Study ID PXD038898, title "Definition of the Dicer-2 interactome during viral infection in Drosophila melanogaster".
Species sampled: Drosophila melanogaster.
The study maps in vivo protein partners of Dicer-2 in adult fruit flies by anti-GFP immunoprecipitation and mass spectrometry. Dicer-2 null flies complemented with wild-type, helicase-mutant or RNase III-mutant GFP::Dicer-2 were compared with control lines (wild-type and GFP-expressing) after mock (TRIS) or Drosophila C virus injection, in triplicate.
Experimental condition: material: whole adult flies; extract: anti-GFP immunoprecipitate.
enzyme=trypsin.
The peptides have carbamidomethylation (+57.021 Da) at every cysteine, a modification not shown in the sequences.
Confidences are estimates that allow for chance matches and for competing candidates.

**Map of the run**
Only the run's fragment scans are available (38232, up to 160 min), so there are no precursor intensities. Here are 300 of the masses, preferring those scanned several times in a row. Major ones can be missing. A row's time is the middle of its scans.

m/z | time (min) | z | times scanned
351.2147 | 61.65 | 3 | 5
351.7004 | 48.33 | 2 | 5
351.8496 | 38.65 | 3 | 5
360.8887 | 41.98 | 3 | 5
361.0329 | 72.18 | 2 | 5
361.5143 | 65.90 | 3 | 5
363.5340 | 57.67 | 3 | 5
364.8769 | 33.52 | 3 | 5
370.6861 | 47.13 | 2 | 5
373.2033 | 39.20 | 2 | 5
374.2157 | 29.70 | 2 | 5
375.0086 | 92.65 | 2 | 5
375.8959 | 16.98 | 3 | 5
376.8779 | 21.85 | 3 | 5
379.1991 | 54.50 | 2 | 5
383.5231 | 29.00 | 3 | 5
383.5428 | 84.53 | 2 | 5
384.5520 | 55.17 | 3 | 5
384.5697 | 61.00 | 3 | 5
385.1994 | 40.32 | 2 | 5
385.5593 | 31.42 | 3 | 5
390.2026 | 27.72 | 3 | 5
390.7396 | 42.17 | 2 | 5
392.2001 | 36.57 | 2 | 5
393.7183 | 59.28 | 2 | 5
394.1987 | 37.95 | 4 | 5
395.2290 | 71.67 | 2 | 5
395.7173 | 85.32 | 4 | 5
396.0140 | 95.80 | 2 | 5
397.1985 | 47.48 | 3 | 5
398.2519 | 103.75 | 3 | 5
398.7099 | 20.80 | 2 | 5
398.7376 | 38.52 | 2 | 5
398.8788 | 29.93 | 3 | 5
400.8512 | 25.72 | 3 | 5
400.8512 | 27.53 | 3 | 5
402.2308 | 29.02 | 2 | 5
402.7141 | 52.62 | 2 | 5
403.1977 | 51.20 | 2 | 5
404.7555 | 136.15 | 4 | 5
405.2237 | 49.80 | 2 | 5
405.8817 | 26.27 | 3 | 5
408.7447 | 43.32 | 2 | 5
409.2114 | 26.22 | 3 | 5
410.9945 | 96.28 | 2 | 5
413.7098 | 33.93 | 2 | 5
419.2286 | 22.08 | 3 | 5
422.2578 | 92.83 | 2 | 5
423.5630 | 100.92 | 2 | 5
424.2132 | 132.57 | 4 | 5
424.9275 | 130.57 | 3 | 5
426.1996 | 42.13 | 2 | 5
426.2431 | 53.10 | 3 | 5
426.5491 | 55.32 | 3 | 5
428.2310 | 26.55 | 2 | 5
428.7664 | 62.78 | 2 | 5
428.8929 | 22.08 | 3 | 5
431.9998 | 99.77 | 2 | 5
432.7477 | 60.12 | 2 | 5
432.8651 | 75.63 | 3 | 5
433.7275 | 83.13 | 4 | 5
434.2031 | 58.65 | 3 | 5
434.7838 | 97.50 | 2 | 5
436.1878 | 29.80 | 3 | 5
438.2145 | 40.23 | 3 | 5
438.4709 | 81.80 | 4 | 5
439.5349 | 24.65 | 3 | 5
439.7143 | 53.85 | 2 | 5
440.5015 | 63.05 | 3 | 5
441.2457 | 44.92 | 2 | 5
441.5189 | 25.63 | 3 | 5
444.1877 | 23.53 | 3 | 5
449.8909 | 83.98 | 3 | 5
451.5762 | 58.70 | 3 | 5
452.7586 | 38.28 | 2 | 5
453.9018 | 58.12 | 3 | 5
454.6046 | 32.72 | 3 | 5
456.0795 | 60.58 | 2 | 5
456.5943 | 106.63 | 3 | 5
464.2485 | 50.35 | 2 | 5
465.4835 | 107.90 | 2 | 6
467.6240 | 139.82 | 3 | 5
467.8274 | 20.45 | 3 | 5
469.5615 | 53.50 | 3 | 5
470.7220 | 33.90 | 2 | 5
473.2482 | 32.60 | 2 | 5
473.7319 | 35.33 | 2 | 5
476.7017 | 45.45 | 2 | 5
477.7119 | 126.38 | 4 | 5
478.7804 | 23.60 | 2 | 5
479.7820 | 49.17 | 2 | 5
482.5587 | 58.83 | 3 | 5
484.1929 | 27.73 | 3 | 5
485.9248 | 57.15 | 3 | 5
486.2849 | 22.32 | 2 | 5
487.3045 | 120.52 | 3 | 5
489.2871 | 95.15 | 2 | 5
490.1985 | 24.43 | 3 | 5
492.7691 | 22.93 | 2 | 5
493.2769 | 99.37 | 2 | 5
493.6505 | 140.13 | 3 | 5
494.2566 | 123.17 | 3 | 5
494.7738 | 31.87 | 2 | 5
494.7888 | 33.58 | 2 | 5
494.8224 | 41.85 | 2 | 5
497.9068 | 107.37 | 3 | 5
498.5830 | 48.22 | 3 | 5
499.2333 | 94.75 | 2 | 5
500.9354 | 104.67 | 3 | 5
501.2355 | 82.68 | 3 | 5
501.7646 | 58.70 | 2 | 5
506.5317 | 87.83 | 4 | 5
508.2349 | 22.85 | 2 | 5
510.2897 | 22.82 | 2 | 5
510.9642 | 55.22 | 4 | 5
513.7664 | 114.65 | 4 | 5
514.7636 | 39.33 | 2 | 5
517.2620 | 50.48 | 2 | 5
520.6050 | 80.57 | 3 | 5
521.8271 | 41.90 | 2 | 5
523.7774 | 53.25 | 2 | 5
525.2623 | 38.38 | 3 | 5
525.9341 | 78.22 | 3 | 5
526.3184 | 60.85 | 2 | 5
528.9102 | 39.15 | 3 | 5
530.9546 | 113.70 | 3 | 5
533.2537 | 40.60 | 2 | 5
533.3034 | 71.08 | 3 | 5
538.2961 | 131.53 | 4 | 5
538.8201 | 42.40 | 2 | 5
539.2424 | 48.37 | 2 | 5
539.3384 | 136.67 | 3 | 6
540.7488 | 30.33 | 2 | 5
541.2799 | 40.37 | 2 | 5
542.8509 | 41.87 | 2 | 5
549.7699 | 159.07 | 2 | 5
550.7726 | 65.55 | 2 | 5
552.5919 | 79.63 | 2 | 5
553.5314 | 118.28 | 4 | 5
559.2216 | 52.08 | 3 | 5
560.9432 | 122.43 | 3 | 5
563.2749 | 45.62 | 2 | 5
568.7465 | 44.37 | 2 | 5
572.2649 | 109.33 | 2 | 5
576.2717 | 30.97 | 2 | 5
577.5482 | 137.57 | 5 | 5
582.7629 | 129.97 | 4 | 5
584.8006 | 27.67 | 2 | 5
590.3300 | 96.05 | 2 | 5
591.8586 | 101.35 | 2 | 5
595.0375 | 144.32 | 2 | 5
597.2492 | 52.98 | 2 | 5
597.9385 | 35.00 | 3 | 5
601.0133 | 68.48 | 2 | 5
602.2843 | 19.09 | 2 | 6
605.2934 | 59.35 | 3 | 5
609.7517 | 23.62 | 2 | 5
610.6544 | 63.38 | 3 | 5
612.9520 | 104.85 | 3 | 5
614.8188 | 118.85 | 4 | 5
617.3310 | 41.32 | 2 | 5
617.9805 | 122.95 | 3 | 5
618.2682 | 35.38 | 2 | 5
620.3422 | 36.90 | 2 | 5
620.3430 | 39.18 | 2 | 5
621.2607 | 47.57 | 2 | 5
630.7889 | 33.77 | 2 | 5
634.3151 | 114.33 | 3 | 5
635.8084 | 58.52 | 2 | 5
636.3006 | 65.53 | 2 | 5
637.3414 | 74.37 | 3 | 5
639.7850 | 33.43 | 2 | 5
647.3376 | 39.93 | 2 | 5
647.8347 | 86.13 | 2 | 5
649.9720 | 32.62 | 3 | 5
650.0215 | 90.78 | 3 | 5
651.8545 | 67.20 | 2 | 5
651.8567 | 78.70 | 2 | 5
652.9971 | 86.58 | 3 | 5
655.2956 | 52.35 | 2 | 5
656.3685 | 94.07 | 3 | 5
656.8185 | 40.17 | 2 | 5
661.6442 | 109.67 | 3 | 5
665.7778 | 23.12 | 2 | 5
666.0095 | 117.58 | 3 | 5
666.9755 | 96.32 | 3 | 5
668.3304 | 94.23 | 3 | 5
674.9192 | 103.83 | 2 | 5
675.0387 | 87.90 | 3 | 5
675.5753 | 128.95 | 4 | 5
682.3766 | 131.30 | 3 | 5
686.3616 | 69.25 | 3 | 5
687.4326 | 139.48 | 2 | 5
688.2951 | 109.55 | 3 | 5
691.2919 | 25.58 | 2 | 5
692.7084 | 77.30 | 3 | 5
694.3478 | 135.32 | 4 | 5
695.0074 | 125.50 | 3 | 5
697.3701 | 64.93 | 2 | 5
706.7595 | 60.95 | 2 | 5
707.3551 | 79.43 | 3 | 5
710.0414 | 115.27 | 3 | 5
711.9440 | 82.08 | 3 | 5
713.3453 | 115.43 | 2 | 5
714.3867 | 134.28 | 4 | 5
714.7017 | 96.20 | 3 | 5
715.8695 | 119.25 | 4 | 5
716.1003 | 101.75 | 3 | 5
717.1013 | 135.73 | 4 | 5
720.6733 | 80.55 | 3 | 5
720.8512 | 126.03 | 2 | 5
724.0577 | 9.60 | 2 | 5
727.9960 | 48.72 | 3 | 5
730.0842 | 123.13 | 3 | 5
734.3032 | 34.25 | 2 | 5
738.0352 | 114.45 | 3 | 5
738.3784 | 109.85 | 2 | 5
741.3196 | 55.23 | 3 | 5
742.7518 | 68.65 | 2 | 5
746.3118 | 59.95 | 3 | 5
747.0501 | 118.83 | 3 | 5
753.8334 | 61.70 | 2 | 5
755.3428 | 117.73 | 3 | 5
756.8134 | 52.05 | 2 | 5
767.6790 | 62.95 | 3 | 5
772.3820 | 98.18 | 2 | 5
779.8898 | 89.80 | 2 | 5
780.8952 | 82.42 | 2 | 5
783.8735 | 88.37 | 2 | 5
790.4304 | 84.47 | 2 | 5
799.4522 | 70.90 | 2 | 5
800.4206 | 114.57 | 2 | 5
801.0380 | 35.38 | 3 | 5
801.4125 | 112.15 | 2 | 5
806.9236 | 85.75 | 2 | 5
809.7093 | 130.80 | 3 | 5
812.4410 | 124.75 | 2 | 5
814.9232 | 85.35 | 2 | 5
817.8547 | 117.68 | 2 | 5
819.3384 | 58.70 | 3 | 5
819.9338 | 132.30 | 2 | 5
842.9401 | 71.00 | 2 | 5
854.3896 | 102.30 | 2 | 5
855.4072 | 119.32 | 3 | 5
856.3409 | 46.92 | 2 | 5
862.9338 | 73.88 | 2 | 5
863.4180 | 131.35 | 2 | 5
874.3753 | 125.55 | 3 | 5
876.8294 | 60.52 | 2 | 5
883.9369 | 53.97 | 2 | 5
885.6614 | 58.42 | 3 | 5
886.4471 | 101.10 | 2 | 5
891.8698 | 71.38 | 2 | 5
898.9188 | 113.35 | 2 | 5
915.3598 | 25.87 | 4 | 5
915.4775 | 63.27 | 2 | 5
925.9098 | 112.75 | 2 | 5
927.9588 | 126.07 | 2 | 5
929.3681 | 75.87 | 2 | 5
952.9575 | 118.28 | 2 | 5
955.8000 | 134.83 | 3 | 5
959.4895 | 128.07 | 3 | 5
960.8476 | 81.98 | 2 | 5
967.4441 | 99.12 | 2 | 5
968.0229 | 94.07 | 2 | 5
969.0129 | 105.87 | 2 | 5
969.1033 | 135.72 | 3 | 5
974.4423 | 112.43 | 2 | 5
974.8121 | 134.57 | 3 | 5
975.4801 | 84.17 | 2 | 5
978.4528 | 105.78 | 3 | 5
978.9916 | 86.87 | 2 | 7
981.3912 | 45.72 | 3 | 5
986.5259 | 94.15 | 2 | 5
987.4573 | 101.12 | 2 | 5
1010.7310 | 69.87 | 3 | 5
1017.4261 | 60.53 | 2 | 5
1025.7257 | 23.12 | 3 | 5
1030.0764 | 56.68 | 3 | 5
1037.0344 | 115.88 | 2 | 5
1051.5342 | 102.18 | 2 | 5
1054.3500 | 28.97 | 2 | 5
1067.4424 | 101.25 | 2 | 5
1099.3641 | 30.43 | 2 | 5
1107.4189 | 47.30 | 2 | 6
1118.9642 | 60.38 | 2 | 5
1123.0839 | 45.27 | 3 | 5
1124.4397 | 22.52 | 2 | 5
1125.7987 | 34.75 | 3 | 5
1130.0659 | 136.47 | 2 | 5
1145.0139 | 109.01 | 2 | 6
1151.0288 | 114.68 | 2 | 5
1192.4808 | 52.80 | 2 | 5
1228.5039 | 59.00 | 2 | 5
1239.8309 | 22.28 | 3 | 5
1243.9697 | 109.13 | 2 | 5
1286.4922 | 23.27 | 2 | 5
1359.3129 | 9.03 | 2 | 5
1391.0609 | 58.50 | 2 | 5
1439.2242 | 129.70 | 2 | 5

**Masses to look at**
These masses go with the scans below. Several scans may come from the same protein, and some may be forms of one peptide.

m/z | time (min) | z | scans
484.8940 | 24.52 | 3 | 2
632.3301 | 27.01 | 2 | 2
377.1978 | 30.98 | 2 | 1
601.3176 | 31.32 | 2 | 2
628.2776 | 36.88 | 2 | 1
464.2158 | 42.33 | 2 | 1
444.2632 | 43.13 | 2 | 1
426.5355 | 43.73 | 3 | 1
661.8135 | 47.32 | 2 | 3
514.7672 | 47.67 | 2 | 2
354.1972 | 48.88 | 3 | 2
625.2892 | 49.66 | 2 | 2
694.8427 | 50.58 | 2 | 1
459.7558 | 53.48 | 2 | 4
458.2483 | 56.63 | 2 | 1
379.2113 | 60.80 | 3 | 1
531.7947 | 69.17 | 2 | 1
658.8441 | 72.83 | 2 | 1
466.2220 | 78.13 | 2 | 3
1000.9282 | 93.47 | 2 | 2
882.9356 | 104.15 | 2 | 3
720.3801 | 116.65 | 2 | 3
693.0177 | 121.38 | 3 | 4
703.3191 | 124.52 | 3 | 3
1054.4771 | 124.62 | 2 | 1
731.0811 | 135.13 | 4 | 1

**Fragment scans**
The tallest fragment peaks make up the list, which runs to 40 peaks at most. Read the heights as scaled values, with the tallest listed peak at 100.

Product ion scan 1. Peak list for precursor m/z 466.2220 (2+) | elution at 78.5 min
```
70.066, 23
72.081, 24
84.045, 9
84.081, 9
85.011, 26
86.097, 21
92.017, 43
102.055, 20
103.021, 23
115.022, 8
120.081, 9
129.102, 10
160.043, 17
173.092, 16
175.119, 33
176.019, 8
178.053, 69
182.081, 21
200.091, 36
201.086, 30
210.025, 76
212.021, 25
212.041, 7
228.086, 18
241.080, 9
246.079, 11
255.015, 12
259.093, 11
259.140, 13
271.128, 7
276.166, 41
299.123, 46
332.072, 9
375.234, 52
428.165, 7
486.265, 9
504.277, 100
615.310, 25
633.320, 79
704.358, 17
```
Ion assignments: no ion series assigned
ID: no reliable match

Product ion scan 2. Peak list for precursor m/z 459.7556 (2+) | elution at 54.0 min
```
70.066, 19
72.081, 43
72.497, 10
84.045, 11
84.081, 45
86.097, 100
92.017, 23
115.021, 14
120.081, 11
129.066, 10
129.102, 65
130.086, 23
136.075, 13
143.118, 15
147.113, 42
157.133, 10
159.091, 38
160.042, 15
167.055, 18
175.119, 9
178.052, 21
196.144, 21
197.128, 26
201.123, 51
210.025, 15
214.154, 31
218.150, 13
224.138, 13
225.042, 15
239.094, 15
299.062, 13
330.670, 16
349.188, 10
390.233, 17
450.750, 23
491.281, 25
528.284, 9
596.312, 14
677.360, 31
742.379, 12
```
Ion assignments:
86.097,L/I immonium
129.102,y1-H2O
201.123,y2-NH3
84.081,K-NH3 immonium
147.113,y1
159.091,W immonium
677.360,y6
214.154,a2
491.281,y5
450.750,precursor-H2O++
130.086,y1-NH3
390.233,y4
330.670,y6-NH3++
218.150,y2
224.138,b2-H2O
84.045,Q-NH3 immonium
ID: QIWTTAAK
ID confidence: 99%
Source protein: Pre-mRNA-processing factor 6 (Prp6, Q9VVU6)

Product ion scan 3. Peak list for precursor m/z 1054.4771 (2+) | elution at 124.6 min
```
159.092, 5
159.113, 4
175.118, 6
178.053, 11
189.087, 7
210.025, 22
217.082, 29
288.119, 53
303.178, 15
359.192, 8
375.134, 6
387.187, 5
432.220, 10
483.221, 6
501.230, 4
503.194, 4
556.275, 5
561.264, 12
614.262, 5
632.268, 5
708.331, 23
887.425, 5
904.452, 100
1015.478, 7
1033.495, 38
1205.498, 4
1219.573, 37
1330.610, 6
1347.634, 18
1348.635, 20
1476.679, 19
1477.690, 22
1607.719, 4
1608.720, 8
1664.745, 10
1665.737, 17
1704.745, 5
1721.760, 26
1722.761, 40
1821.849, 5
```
Ion assignments:
904.452,y7
288.119,b3
1722.761,y14 isotope
1033.495,y8
1219.573,y9
217.082,b2
1721.760,y14
708.331,y5
1477.690,y11 isotope
1348.635,y10 isotope
1476.679,y11
1347.634,y10
1665.737,y13 isotope
303.178,y2
561.264,y4
1664.745,y13
432.220,y3
359.192,a4
1015.478,y8-H2O
189.087,a2
375.134,internal-GGME
1330.610,y10-NH3
175.118,y1
483.221,b6-H2O
614.262,b7-H2O
387.187,b4
887.425,y7-NH3
1704.745,y14-NH3
632.268,b7
159.092,W immonium
1607.719,y12
501.230,b6
ID: SEAVGGMEQWEPVFEEQR
ID confidence: 99%
Source protein: Protein FRG1 homolog (FRG1, Q9VWA8)

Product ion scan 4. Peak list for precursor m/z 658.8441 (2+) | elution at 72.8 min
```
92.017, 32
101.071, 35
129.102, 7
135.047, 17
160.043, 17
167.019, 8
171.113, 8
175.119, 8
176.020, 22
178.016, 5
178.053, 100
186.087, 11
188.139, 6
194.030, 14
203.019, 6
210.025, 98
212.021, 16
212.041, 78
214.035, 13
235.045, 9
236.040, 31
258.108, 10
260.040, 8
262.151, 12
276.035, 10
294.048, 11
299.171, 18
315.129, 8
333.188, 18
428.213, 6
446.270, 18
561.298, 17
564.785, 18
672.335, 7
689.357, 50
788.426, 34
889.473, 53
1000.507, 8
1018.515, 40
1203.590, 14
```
Ion assignments:
889.473,y8
689.357,y6
1018.515,y9
101.071,Q immonium
788.426,y7
333.188,y3
299.171,b3
446.270,y4
564.785,y10-H2O++
561.298,y5
1203.590,y11
262.151,y2
171.113,b2
175.119,y1
1000.507,y9-H2O
315.129,internal-GQE
672.335,y6-NH3
428.213,b4
ID: LGQETVQDIASR
ID confidence: 99%
Source protein: Mediator of RNA polymerase II transcription subunit 30 (MED30, Q9W0P3)

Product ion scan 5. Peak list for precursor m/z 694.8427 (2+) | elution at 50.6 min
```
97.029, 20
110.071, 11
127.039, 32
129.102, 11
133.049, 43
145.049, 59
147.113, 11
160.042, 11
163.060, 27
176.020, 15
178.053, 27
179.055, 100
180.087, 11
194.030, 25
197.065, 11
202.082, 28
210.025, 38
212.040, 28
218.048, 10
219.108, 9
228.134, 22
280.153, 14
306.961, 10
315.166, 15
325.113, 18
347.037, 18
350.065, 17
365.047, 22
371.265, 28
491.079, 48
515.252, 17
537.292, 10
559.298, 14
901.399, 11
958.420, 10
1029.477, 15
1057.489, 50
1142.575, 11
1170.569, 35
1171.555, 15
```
Ion assignments: no ion series assigned
ID: unknown

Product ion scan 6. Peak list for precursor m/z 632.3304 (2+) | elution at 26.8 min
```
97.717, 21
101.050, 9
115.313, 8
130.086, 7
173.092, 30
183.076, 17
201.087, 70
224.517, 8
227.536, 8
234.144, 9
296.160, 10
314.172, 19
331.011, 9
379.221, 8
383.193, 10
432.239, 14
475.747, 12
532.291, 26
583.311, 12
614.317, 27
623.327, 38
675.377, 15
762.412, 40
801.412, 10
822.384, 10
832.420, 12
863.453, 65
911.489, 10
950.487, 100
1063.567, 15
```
Ion assignments:
950.487,y9
201.087,b2
863.453,y8
762.412,y7
623.327,precursor-H2O++
173.092,a2
532.291,y10++
314.172,b3
183.076,b2-H2O
1063.567,y10
675.377,y6
432.239,y4
475.747,y9++
832.420,b8
383.193,b4-H2O
296.160,b3-H2O
234.144,y2
130.086,y1-NH3
ID: EALSTSSRPTSK
ID confidence: 99%
Source protein: Transcription elongation factor B polypeptide 3 (EloA, Q9VCP0)

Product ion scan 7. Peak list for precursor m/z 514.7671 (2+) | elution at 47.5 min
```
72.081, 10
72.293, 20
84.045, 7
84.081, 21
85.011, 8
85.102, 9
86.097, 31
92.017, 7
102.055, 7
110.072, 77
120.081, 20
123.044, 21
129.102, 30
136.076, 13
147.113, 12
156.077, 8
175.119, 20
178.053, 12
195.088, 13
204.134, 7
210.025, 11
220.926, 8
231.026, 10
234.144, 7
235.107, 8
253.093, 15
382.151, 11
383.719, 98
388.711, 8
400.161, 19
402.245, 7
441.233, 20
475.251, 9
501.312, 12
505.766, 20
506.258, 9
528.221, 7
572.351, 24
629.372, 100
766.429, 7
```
Ion assignments:
629.372,y6
383.719,y7++
110.072,H immonium
86.097,L/I immonium
572.351,y5
120.081,F immonium
505.766,precursor-H2O++
441.233,y8++
175.119,y1
400.161,b3
253.093,internal-DH
195.088,internal-HG
501.312,y4
382.151,b3-H2O
72.081,V immonium
506.258,precursor-NH3++
235.107,a2
528.221,b5
766.429,y7
402.245,y3
ID: FDHGAVLNR
ID confidence: 99%
Source protein: AB hydrolase-1 domain-containing protein (Dmel\CG17097, E2QCS7)

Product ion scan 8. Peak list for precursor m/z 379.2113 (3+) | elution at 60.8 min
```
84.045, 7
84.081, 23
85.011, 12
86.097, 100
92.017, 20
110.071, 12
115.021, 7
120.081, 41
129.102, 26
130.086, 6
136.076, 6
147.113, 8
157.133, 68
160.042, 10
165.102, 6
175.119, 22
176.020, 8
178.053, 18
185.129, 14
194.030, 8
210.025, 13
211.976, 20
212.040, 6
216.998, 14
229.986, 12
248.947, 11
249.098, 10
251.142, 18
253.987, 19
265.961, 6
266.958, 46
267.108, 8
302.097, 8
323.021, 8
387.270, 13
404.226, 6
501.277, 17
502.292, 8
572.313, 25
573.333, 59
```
Ion assignments:
86.097,L/I immonium
157.133,a2
572.313,y5
175.119,y1
185.129,b2
110.071,H immonium
84.045,E-H2O immonium
ID: ALEHIPNSVR
ID confidence: 90%
Source protein: Pre-mRNA-processing factor 6 (Prp6, Q9VVU6)

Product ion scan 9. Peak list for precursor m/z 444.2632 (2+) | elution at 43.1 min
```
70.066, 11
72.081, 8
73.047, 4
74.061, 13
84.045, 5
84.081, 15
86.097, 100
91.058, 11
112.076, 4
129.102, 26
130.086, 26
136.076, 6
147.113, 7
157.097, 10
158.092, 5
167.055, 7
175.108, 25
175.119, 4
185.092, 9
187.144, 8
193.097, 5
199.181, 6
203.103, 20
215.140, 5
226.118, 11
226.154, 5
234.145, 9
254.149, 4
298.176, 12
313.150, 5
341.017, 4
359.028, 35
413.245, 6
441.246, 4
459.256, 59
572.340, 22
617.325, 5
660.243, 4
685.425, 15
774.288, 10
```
Ion assignments:
86.097,L/I immonium
459.256,y4
130.086,y1-NH3
129.102,y1-H2O
175.108,a2
572.340,y5
203.103,b2
84.081,K-NH3 immonium
685.425,y6
74.061,a1
298.176,b3-H2O
226.118,internal-PQ
70.066,P immonium
185.092,b2-H2O
234.145,y2
187.144,internal-TI-CO
147.113,y1
84.045,Q-NH3 immonium
215.140,internal-TI
313.150,internal-PQS
441.246,y4-H2O
ID: TTILPQSK
ID confidence: 99%
Source protein: Mediator of RNA polymerase II transcription subunit 22 (MED22, Q9V439)

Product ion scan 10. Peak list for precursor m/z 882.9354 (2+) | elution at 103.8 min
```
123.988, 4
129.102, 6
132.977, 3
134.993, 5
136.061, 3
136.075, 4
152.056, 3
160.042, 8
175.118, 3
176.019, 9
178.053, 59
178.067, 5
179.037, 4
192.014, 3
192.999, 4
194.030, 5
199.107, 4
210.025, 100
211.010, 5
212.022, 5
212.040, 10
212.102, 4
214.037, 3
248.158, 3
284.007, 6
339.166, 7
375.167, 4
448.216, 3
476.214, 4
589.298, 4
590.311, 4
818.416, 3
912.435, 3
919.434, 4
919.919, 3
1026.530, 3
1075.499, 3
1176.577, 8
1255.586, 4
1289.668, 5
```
Ion assignments:
1176.577,y10
129.102,y1-H2O
1289.668,y11
476.214,b4
590.311,y5
199.107,b2
589.298,b5
136.075,Y immonium
818.416,b7
448.216,a4
248.158,y2
ID: TPNYLTQEDILDNTK
ID confidence: 90%
Source protein: AB hydrolase-1 domain-containing protein (Dmel\CG17097, E2QCS7)

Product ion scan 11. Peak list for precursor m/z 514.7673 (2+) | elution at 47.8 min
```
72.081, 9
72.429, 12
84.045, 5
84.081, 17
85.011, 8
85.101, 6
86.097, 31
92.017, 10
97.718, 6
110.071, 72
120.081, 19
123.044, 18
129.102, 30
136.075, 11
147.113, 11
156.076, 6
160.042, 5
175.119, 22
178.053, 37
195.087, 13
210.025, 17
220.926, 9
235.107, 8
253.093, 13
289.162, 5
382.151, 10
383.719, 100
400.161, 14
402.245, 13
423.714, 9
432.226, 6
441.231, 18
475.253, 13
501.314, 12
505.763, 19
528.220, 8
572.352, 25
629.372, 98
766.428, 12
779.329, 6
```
The same precursor as scan 7 and at about the same time. Recurring here: that scan's y1, y3, y4, y5, y6, y7, y7++ and y8++.
Ion assignments:
383.719,y7++
629.372,y6
110.071,H immonium
86.097,L/I immonium
572.352,y5
175.119,y1
120.081,F immonium
505.763,precursor-H2O++
441.231,y8++
400.161,b3
195.087,internal-HG
253.093,internal-DH
402.245,y3
501.314,y4
766.428,y7
382.151,b3-H2O
72.081,V immonium
235.107,a2
528.220,b5
432.226,y8-H2O++
289.162,y2
ID: FDHGAVLNR
ID confidence: 99%
Source protein: AB hydrolase-1 domain-containing protein (Dmel\CG17097, E2QCS7)

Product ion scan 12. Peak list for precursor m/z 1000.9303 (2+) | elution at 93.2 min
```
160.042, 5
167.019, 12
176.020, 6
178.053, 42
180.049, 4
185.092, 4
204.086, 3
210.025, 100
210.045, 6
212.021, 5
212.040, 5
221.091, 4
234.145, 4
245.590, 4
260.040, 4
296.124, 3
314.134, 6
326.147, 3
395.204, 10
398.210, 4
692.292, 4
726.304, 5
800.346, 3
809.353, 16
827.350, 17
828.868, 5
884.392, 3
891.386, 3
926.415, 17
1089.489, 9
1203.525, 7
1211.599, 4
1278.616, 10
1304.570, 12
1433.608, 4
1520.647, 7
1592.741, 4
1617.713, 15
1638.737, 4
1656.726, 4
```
Ion assignments:
827.350,y7
926.415,y8
809.353,y14++
1617.713,y14
1304.570,y11
395.204,y3
1089.489,y9
1203.525,y10
1520.647,y13
314.134,internal-PSE
726.304,y6
221.091,b2
1433.608,y12
692.292,internal-PSETNY
800.346,y14-H2O++
296.124,internal-PSE-H2O
ID: YGYPSETNYVTSEDGYR
ID confidence: 99%
Source protein: AB hydrolase-1 domain-containing protein (Dmel\CG17097, E2QCS7)

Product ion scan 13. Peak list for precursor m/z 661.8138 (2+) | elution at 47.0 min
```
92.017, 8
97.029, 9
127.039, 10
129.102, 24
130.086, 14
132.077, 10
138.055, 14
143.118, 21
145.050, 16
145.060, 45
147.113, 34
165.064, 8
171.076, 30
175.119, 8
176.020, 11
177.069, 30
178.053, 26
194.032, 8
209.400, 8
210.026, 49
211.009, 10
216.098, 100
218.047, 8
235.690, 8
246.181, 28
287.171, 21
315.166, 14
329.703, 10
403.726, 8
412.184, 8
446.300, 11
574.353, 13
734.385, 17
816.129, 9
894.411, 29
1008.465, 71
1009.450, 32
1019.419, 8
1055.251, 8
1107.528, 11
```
Ion assignments:
216.098,b3
1008.465,y8
145.060,b2
147.113,y1
894.411,y7
246.181,y2
129.102,y1-H2O
287.171,a4
734.385,y6
130.086,y1-NH3
315.166,b4
574.353,y5
446.300,y4
1107.528,y9
412.184,b5-NH3
ID: SGAVNCCQSIVK
ID confidence: 99%
Source protein: Pre-mRNA-processing factor 6 (Prp6, Q9VVU6)

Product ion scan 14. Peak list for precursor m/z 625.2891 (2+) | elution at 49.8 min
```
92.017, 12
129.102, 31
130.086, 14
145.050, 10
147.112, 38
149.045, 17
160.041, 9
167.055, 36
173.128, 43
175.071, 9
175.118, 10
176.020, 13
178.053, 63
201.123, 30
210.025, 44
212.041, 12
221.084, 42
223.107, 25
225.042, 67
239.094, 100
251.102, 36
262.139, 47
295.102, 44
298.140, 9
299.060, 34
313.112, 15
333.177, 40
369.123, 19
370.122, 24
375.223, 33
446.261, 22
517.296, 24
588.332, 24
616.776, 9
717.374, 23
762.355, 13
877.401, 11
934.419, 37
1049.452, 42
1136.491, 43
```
Ion assignments:
173.128,a2
1136.491,y11
1049.452,y10
333.177,y3
147.112,y1
934.419,y9
129.102,y1-H2O
201.123,b2
588.332,y6
517.296,y5
717.374,y7
446.261,y4
130.086,y1-NH3
877.401,y8
298.140,b3-H2O
616.776,precursor-NH3++
ID: LSDGCEAAIGEK
ID confidence: 99%
Source protein: FACT complex subunit spt16 (dre4, Q8IRG6)

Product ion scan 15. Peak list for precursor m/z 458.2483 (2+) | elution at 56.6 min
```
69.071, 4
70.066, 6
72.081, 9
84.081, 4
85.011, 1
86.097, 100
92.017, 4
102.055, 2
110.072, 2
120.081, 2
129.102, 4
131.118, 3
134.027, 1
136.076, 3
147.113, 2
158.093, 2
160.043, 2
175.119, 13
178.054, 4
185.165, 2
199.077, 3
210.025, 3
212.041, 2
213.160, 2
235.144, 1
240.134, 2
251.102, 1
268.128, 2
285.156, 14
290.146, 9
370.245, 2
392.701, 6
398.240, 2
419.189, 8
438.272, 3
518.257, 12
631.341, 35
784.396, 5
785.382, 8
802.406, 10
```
Ion assignments: no ion series assigned
ID: no confident match

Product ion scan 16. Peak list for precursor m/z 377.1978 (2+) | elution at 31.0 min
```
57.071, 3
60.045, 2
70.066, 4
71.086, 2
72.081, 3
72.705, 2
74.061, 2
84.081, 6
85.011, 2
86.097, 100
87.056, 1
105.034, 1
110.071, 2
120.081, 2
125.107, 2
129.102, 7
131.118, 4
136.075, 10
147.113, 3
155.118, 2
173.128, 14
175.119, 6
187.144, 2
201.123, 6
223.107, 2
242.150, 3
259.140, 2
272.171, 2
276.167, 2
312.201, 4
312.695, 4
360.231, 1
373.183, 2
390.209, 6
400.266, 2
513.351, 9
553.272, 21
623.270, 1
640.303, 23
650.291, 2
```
Ion assignments: no ion series assigned
ID: none found

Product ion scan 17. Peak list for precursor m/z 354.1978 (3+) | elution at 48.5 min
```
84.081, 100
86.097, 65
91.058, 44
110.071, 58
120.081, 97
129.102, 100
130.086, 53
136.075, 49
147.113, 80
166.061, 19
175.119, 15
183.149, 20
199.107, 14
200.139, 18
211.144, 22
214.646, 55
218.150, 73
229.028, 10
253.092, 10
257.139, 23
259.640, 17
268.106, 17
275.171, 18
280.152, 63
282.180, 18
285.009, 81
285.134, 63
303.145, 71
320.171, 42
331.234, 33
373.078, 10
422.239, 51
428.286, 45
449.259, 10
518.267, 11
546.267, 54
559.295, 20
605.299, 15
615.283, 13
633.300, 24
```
Ion assignments:
84.081,K-NH3 immonium
129.102,y1-H2O
147.113,y1
218.150,y2
303.145,b2-NH3
86.097,L/I immonium
214.646,y4++
546.267,b4
130.086,y1-NH3
136.075,Y immonium
428.286,y4
320.171,b2
331.234,y3
633.300,b5
211.144,internal-PL
183.149,internal-PL-CO
200.139,y2-H2O
282.180,internal-PLA
615.283,b5-H2O
449.259,y8++
ID: YRPESPLAK
ID confidence: 99%
Source protein: Large ribosomal subunit protein eL8 (RpL7A, P46223)

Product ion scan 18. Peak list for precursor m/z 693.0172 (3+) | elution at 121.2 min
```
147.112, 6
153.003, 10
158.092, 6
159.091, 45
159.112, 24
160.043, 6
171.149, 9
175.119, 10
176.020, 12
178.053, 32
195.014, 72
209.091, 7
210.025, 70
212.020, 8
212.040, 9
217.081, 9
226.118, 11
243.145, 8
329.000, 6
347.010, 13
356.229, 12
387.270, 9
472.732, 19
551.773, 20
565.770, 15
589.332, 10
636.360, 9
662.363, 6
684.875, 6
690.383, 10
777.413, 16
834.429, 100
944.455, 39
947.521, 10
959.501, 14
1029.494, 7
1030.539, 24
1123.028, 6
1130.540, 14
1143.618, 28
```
Ion assignments:
834.429,y8
159.091,W immonium
944.455,b9
472.732,b9++
777.413,y7
565.770,b10++
1130.540,b10
690.383,y6
947.521,y9
589.332,y5
175.119,y1
171.149,a2
387.270,y3
158.092,y1-NH3
ID: VVLHHGEGDWLGSTSDVIR
ID confidence: 90%
Source protein: AB hydrolase-1 domain-containing protein (Dmel\CG17097, E2QCS7)

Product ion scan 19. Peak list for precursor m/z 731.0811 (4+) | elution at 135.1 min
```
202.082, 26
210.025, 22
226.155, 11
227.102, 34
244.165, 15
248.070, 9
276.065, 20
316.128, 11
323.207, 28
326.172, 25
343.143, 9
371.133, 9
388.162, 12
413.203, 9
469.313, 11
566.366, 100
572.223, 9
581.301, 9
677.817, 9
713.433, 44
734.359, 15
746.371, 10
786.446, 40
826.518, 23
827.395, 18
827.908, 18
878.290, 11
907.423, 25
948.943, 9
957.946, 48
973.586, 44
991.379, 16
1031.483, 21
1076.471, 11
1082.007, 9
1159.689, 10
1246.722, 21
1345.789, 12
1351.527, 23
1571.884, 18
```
Ion assignments: no ion series assigned
ID: none found
Seems to contain ions of: DCGCKPCICTVPEVSSVFIFPPKPK (4+), giving y2 244.165, b2 276.065, y4 469.313, y5 566.366, y6 713.433, y7 826.518, b7 878.290, y8 973.586, b8 991.379, y10 1159.689, y11 1246.722, y12 1345.789, b11 1351.527, y14 1571.884

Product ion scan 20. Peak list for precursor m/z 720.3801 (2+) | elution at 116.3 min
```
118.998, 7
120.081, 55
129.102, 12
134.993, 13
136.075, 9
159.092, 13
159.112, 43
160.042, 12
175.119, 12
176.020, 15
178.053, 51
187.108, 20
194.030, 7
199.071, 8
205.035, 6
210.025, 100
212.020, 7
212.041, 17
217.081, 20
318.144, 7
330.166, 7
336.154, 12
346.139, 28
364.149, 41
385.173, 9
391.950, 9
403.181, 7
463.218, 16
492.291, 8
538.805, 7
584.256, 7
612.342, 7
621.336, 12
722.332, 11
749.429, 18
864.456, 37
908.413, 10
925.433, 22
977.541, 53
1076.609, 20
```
Ion assignments:
120.081,F immonium
977.541,y8
364.149,b3
864.456,y7
346.139,b3-H2O
1076.609,y9
217.081,b2
749.429,y6
463.218,b4
621.336,y5
175.119,y1
336.154,a3
492.291,y4
199.071,b2-H2O
612.342,y10++
538.805,y9++
ID: (ac)-SSFVLDKEAFVR
ID confidence: 99%
Source protein: FACT complex subunit spt16 (dre4, Q8IRG6)

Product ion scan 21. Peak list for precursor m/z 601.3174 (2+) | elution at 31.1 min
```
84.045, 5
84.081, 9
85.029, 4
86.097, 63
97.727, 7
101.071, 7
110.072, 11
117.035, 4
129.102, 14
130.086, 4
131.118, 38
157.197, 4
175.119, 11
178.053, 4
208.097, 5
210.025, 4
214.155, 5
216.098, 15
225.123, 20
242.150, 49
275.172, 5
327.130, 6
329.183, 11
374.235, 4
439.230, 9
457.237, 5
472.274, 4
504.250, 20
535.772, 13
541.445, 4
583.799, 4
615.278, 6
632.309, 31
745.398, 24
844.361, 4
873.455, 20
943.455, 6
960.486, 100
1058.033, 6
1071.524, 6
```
Ion assignments:
960.486,y8
86.097,L/I immonium
242.150,b2
632.309,y5
745.398,y6
225.123,b2-NH3
504.250,y4
873.455,y7
216.098,internal-QS
535.772,y9-H2O++
175.119,y1
329.183,b3
439.230,b4-H2O
101.071,Q immonium
1071.524,y9-NH3
943.455,y8-NH3
615.278,y5-NH3
457.237,b4
84.045,Q-NH3 immonium
214.155,a2
ID: LQSQLQSQNR
ID confidence: 99%
Source protein: AB hydrolase-1 domain-containing protein (Dmel\CG17097, E2QCS7)

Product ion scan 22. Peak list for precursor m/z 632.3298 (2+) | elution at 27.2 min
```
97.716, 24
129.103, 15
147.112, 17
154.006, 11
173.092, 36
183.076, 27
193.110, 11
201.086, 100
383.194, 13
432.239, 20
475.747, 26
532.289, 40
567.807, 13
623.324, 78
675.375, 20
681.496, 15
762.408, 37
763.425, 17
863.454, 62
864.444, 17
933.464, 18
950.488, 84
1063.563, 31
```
The same precursor as scan 6 and at about the same time. Recurring here: that scan's y4, y6, y7, y8, y9, y9++, y10 and y10++.
Ion assignments:
201.086,b2
950.488,y9
623.324,precursor-H2O++
863.454,y8
532.289,y10++
762.408,y7
173.092,a2
1063.563,y10
183.076,b2-H2O
475.747,y9++
432.239,y4
675.375,y6
933.464,y9-NH3
147.112,y1
129.103,y1-H2O
567.807,y11++
383.194,b4-H2O
ID: EALSTSSRPTSK
ID confidence: 99%
Source protein: Transcription elongation factor B polypeptide 3 (EloA, Q9VCP0)

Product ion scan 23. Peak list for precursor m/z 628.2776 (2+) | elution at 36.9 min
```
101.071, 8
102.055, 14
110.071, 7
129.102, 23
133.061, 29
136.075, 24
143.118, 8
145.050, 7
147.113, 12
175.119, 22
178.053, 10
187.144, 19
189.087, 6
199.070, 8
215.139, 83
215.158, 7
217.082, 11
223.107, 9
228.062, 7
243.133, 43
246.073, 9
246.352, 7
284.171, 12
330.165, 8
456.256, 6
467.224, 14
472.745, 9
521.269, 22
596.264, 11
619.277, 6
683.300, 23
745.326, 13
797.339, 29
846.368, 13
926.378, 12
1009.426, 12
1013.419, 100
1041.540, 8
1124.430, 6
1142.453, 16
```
Ion assignments:
1013.419,y8
215.139,a2
243.133,b2
797.339,y6
136.075,Y immonium
683.300,y5
175.119,y1
1142.453,y9
467.224,y3
102.055,E immonium
926.378,y7
596.264,y4
217.082,internal-ES
199.070,internal-ES-H2O
330.165,b3
189.087,internal-ES-CO
1124.430,y9-H2O
619.277,precursor-H2O++
ID: LESENSEYER
ID confidence: 99%
Source protein: Pre-mRNA-processing factor 6 (Prp6, Q9VVU6)

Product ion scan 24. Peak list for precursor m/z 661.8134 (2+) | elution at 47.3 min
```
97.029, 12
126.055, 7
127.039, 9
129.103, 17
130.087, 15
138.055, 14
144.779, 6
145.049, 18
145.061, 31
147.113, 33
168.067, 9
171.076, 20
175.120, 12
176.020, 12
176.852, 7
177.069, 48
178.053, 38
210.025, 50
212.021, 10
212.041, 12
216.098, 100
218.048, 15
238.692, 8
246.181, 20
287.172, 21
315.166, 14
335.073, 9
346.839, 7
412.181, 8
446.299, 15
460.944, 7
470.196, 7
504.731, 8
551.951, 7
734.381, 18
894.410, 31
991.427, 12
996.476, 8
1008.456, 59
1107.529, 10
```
Same precursor as scan 13 and at about the same time. Shared peaks include scan 13's b4, y1, y2, y4, y6, y7, y8 and y9.
Ion assignments:
216.098,b3
1008.456,y8
147.113,y1
894.410,y7
145.061,b2
287.172,a4
246.181,y2
734.381,y6
129.103,y1-H2O
446.299,y4
130.087,y1-NH3
315.166,b4
991.427,y8-NH3
1107.529,y9
504.731,y8++
412.181,b5-NH3
ID: SGAVNCCQSIVK
ID confidence: 99%
Source protein: Pre-mRNA-processing factor 6 (Prp6, Q9VVU6)

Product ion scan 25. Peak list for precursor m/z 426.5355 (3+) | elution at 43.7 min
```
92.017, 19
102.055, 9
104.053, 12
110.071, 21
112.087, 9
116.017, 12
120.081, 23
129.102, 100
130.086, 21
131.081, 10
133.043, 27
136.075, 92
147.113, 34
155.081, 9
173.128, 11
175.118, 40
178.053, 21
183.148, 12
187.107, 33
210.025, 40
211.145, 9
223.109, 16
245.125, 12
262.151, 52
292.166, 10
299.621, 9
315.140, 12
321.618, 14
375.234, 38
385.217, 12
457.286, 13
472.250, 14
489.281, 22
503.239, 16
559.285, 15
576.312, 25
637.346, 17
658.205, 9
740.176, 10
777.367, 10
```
Ion assignments:
136.075,Y immonium
262.151,y2
175.118,y1
375.234,y3
133.043,C(cam) immonium
576.312,y5
489.281,y4
559.285,y5-NH3
472.250,y4-NH3
245.125,y2-NH3
292.166,b2
112.087,R-NH3 immonium
ID: YKSYCSNISR
ID confidence: 98%
Source protein: FACT complex subunit spt16 (dre4, Q8IRG6)

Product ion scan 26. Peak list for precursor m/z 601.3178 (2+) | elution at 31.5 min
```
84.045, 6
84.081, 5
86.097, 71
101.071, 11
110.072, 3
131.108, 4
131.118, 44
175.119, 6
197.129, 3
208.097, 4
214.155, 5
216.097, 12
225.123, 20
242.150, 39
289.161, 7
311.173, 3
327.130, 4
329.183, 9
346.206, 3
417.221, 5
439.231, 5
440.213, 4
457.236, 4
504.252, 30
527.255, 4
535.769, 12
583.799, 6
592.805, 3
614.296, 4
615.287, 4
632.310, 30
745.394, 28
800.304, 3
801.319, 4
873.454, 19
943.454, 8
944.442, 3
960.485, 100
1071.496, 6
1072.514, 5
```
Same precursor as scan 21 and at about the same time. The peaks in common include that scan's b3, b4, y1, y4, y5, y6, y7 and y8.
Ion assignments:
960.485,y8
86.097,L/I immonium
242.150,b2
632.310,y5
504.252,y4
745.394,y6
225.123,b2-NH3
873.454,y7
535.769,y9-H2O++
216.097,internal-QS
101.071,Q immonium
329.183,b3
943.454,y8-NH3
289.161,y2
175.119,y1
84.045,Q-NH3 immonium
417.221,y3
214.155,a2
439.231,b4-H2O
615.287,y5-NH3
440.213,b4-NH3
614.296,y5-H2O
457.236,b4
311.173,b3-H2O
592.805,precursor-NH3++
ID: LQSQLQSQNR
ID confidence: 99%
Source protein: AB hydrolase-1 domain-containing protein (Dmel\CG17097, E2QCS7)

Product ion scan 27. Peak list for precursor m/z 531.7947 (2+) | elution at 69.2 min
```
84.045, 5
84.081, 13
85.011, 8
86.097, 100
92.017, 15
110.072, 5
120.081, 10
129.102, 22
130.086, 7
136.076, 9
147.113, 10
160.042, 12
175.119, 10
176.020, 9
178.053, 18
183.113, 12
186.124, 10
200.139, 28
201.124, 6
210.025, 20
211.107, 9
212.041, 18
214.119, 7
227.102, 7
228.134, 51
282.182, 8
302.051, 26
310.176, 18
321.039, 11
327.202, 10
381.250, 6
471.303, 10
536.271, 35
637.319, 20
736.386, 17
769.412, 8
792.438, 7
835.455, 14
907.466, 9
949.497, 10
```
Ion assignments:
86.097,L/I immonium
228.134,b2
536.271,y4
200.139,a2
129.102,y1-H2O
637.319,y5
310.176,y2
736.386,y6
835.455,y7
84.081,K-NH3 immonium
183.113,internal-VT-H2O
186.124,internal-NV-CO
147.113,y1
949.497,y8
327.202,b3
136.076,Y immonium
211.107,b2-NH3
214.119,internal-NV
130.086,y1-NH3
227.102,internal-PE
201.124,internal-VT
84.045,E-H2O immonium
ID: INVVTPEYK
ID confidence: 99%
Source protein: AB hydrolase-1 domain-containing protein (Dmel\CG17097, E2QCS7)

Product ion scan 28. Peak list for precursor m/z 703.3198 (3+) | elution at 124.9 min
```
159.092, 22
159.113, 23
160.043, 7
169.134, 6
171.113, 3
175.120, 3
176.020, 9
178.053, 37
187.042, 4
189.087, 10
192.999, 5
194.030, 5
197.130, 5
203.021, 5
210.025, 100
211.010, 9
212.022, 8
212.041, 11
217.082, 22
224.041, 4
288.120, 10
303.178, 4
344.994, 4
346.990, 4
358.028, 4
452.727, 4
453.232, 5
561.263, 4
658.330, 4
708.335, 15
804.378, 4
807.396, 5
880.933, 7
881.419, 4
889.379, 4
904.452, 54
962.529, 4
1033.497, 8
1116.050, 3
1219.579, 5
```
Same neutral mass as scan 3, in a different charge state and at about the same time. The peaks in common include scan 3's b3, y1, y2, y4, y5, y7, y8 and y9.
Ion assignments:
904.452,y7
159.092,W immonium
217.082,b2
708.335,y5
288.120,b3
189.087,a2
1033.497,y8
807.396,y6
1219.579,y9
303.178,y2
889.379,b9
561.263,y4
452.727,y7++
175.120,y1
ID: SEAVGGMEQWEPVFEEQR
ID confidence: 99%
Source protein: Protein FRG1 homolog (FRG1, Q9VWA8)

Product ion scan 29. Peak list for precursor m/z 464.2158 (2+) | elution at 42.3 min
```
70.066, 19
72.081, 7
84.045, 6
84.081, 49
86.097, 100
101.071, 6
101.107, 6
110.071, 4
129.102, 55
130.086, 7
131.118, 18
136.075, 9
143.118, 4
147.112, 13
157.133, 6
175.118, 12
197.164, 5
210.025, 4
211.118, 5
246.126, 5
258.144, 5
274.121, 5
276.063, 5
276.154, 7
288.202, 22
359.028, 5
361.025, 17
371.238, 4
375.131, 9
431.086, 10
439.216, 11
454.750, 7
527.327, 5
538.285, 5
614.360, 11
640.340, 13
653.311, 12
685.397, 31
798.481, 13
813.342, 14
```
Ion assignments:
86.097,L/I immonium
129.102,y1-H2O
84.081,K-NH3 immonium
813.342,y6
147.112,y1
653.311,y5
439.216,y3
136.075,Y immonium
375.131,internal-CDV
276.154,y2
72.081,V immonium
130.086,y1-NH3
84.045,E-H2O immonium
101.107,K immonium
258.144,y2-H2O
538.285,y4
274.121,b2
246.126,a2
ID: LCDVYEK with an M+1 precursor
ID confidence: 90%
Source protein: FACT complex subunit spt16 (dre4, Q8IRG6)

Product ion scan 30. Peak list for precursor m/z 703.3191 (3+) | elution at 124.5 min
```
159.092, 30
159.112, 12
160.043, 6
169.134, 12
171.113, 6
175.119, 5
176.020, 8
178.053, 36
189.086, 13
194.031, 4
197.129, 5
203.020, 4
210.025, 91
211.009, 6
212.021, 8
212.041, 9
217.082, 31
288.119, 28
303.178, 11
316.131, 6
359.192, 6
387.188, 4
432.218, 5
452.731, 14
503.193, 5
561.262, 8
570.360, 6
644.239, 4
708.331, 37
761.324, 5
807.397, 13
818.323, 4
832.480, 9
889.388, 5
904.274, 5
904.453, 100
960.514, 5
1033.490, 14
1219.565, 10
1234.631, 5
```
Same precursor as scan 28 and at about the same time. Recurring here: that scan's y2, y4, y5, y6, y7, y7++, y8 and y9.
Ion assignments:
904.453,y7
708.331,y5
217.082,b2
159.092,W immonium
288.119,b3
1033.490,y8
452.731,y7++
807.397,y6
189.086,a2
169.134,internal-PV-CO
303.178,y2
1219.565,y9
561.262,y4
171.113,internal-AV
359.192,a4
316.131,internal-WE
432.218,y3
175.119,y1
197.129,internal-PV
761.324,b8
387.188,b4
ID: SEAVGGMEQWEPVFEEQR
ID confidence: 99%
Source protein: Protein FRG1 homolog (FRG1, Q9VWA8)

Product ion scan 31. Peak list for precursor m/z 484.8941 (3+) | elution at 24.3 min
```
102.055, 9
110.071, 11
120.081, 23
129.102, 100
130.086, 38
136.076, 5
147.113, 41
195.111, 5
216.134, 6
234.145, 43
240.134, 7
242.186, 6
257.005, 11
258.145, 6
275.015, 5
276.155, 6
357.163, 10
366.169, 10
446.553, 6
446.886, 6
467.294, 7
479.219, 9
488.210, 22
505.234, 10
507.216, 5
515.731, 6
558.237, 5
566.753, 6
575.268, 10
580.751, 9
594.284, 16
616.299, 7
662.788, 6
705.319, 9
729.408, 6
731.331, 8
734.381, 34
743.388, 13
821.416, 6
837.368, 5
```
Ion assignments:
129.102,y1-H2O
147.113,y1
130.086,y1-NH3
120.081,F immonium
488.210,b4
594.284,y5
357.163,b6-H2O++
366.169,b6++
705.319,y6-NH3
479.219,precursor-NH3+++
580.751,b10-NH3++
102.055,E immonium
731.331,b6
616.299,b5
515.731,b9++
446.886,y11+++ isotope
276.155,y2
258.145,y2-H2O
446.553,y11+++
837.368,y7
507.216,b9-NH3++
ID: DRTDKDQGNFEK
ID confidence: 99%
Source protein: FACT complex subunit spt16 (dre4, Q8IRG6)

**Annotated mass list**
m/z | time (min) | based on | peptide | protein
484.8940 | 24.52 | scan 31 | DRTDKDQGNFEK | dre4
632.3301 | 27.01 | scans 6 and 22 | EALSTSSRPTSK | EloA
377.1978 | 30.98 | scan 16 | unlabelled | -
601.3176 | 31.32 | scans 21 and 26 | LQSQLQSQNR | AB hydrolase-1 domain-containing protein (E2QCS7)
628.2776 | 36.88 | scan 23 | LESENSEYER | Prp6
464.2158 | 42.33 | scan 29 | LCDVYEK with an M+1 precursor | dre4
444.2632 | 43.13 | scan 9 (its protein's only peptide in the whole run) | TTILPQSK | MED22 (rests on one peptide)
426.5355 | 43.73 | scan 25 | YKSYCSNISR | dre4
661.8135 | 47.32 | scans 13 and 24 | SGAVNCCQSIVK | Prp6
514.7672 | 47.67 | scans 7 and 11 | FDHGAVLNR | AB hydrolase-1 domain-containing protein (E2QCS7)
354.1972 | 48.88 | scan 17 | YRPESPLAK | RpL7A
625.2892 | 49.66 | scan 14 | LSDGCEAAIGEK | dre4
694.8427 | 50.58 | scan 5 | unlabelled | -
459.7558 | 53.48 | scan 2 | QIWTTAAK | Prp6
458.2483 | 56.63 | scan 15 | unlabelled | -
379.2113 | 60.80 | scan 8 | ALEHIPNSVR | Prp6
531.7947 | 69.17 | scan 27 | INVVTPEYK | AB hydrolase-1 domain-containing protein (E2QCS7)
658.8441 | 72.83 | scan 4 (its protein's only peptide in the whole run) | LGQETVQDIASR | MED30 (rests on one peptide)
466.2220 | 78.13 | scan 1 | unlabelled | -
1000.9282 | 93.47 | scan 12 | YGYPSETNYVTSEDGYR | AB hydrolase-1 domain-containing protein (E2QCS7)
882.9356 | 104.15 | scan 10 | TPNYLTQEDILDNTK | AB hydrolase-1 domain-containing protein (E2QCS7)
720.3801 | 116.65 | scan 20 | (ac)-SSFVLDKEAFVR | dre4
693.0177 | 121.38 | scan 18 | VVLHHGEGDWLGSTSDVIR | AB hydrolase-1 domain-containing protein (E2QCS7)
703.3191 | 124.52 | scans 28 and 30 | SEAVGGMEQWEPVFEEQR | FRG1
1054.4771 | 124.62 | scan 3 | SEAVGGMEQWEPVFEEQR | FRG1
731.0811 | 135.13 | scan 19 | unlabelled | -

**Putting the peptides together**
- Scans 2, 8, 13, 23 and 24: 4 peptides of Pre-mRNA-processing factor 6 (Prp6, Q9VVU6). These scans cover residues 386-395, 455-462, 506-517 and 641-650 of its 931 residues.
- Scans 7, 10, 11, 12, 18, 21, 26 and 27: 6 peptides of AB hydrolase-1 domain-containing protein (Dmel\CG17097, E2QCS7). These scans cover residues 433-442, 697-705, 709-723, 733-749, 993-1001 and 1021-1039 of its 1087 residues.
- Scans 14, 20, 25, 29 and 31: 5 peptides of FACT complex subunit spt16 (dre4, Q8IRG6). These scans cover residues 2-13, 110-121, 218-229, 280-289 and 323-329 of its 1083 residues.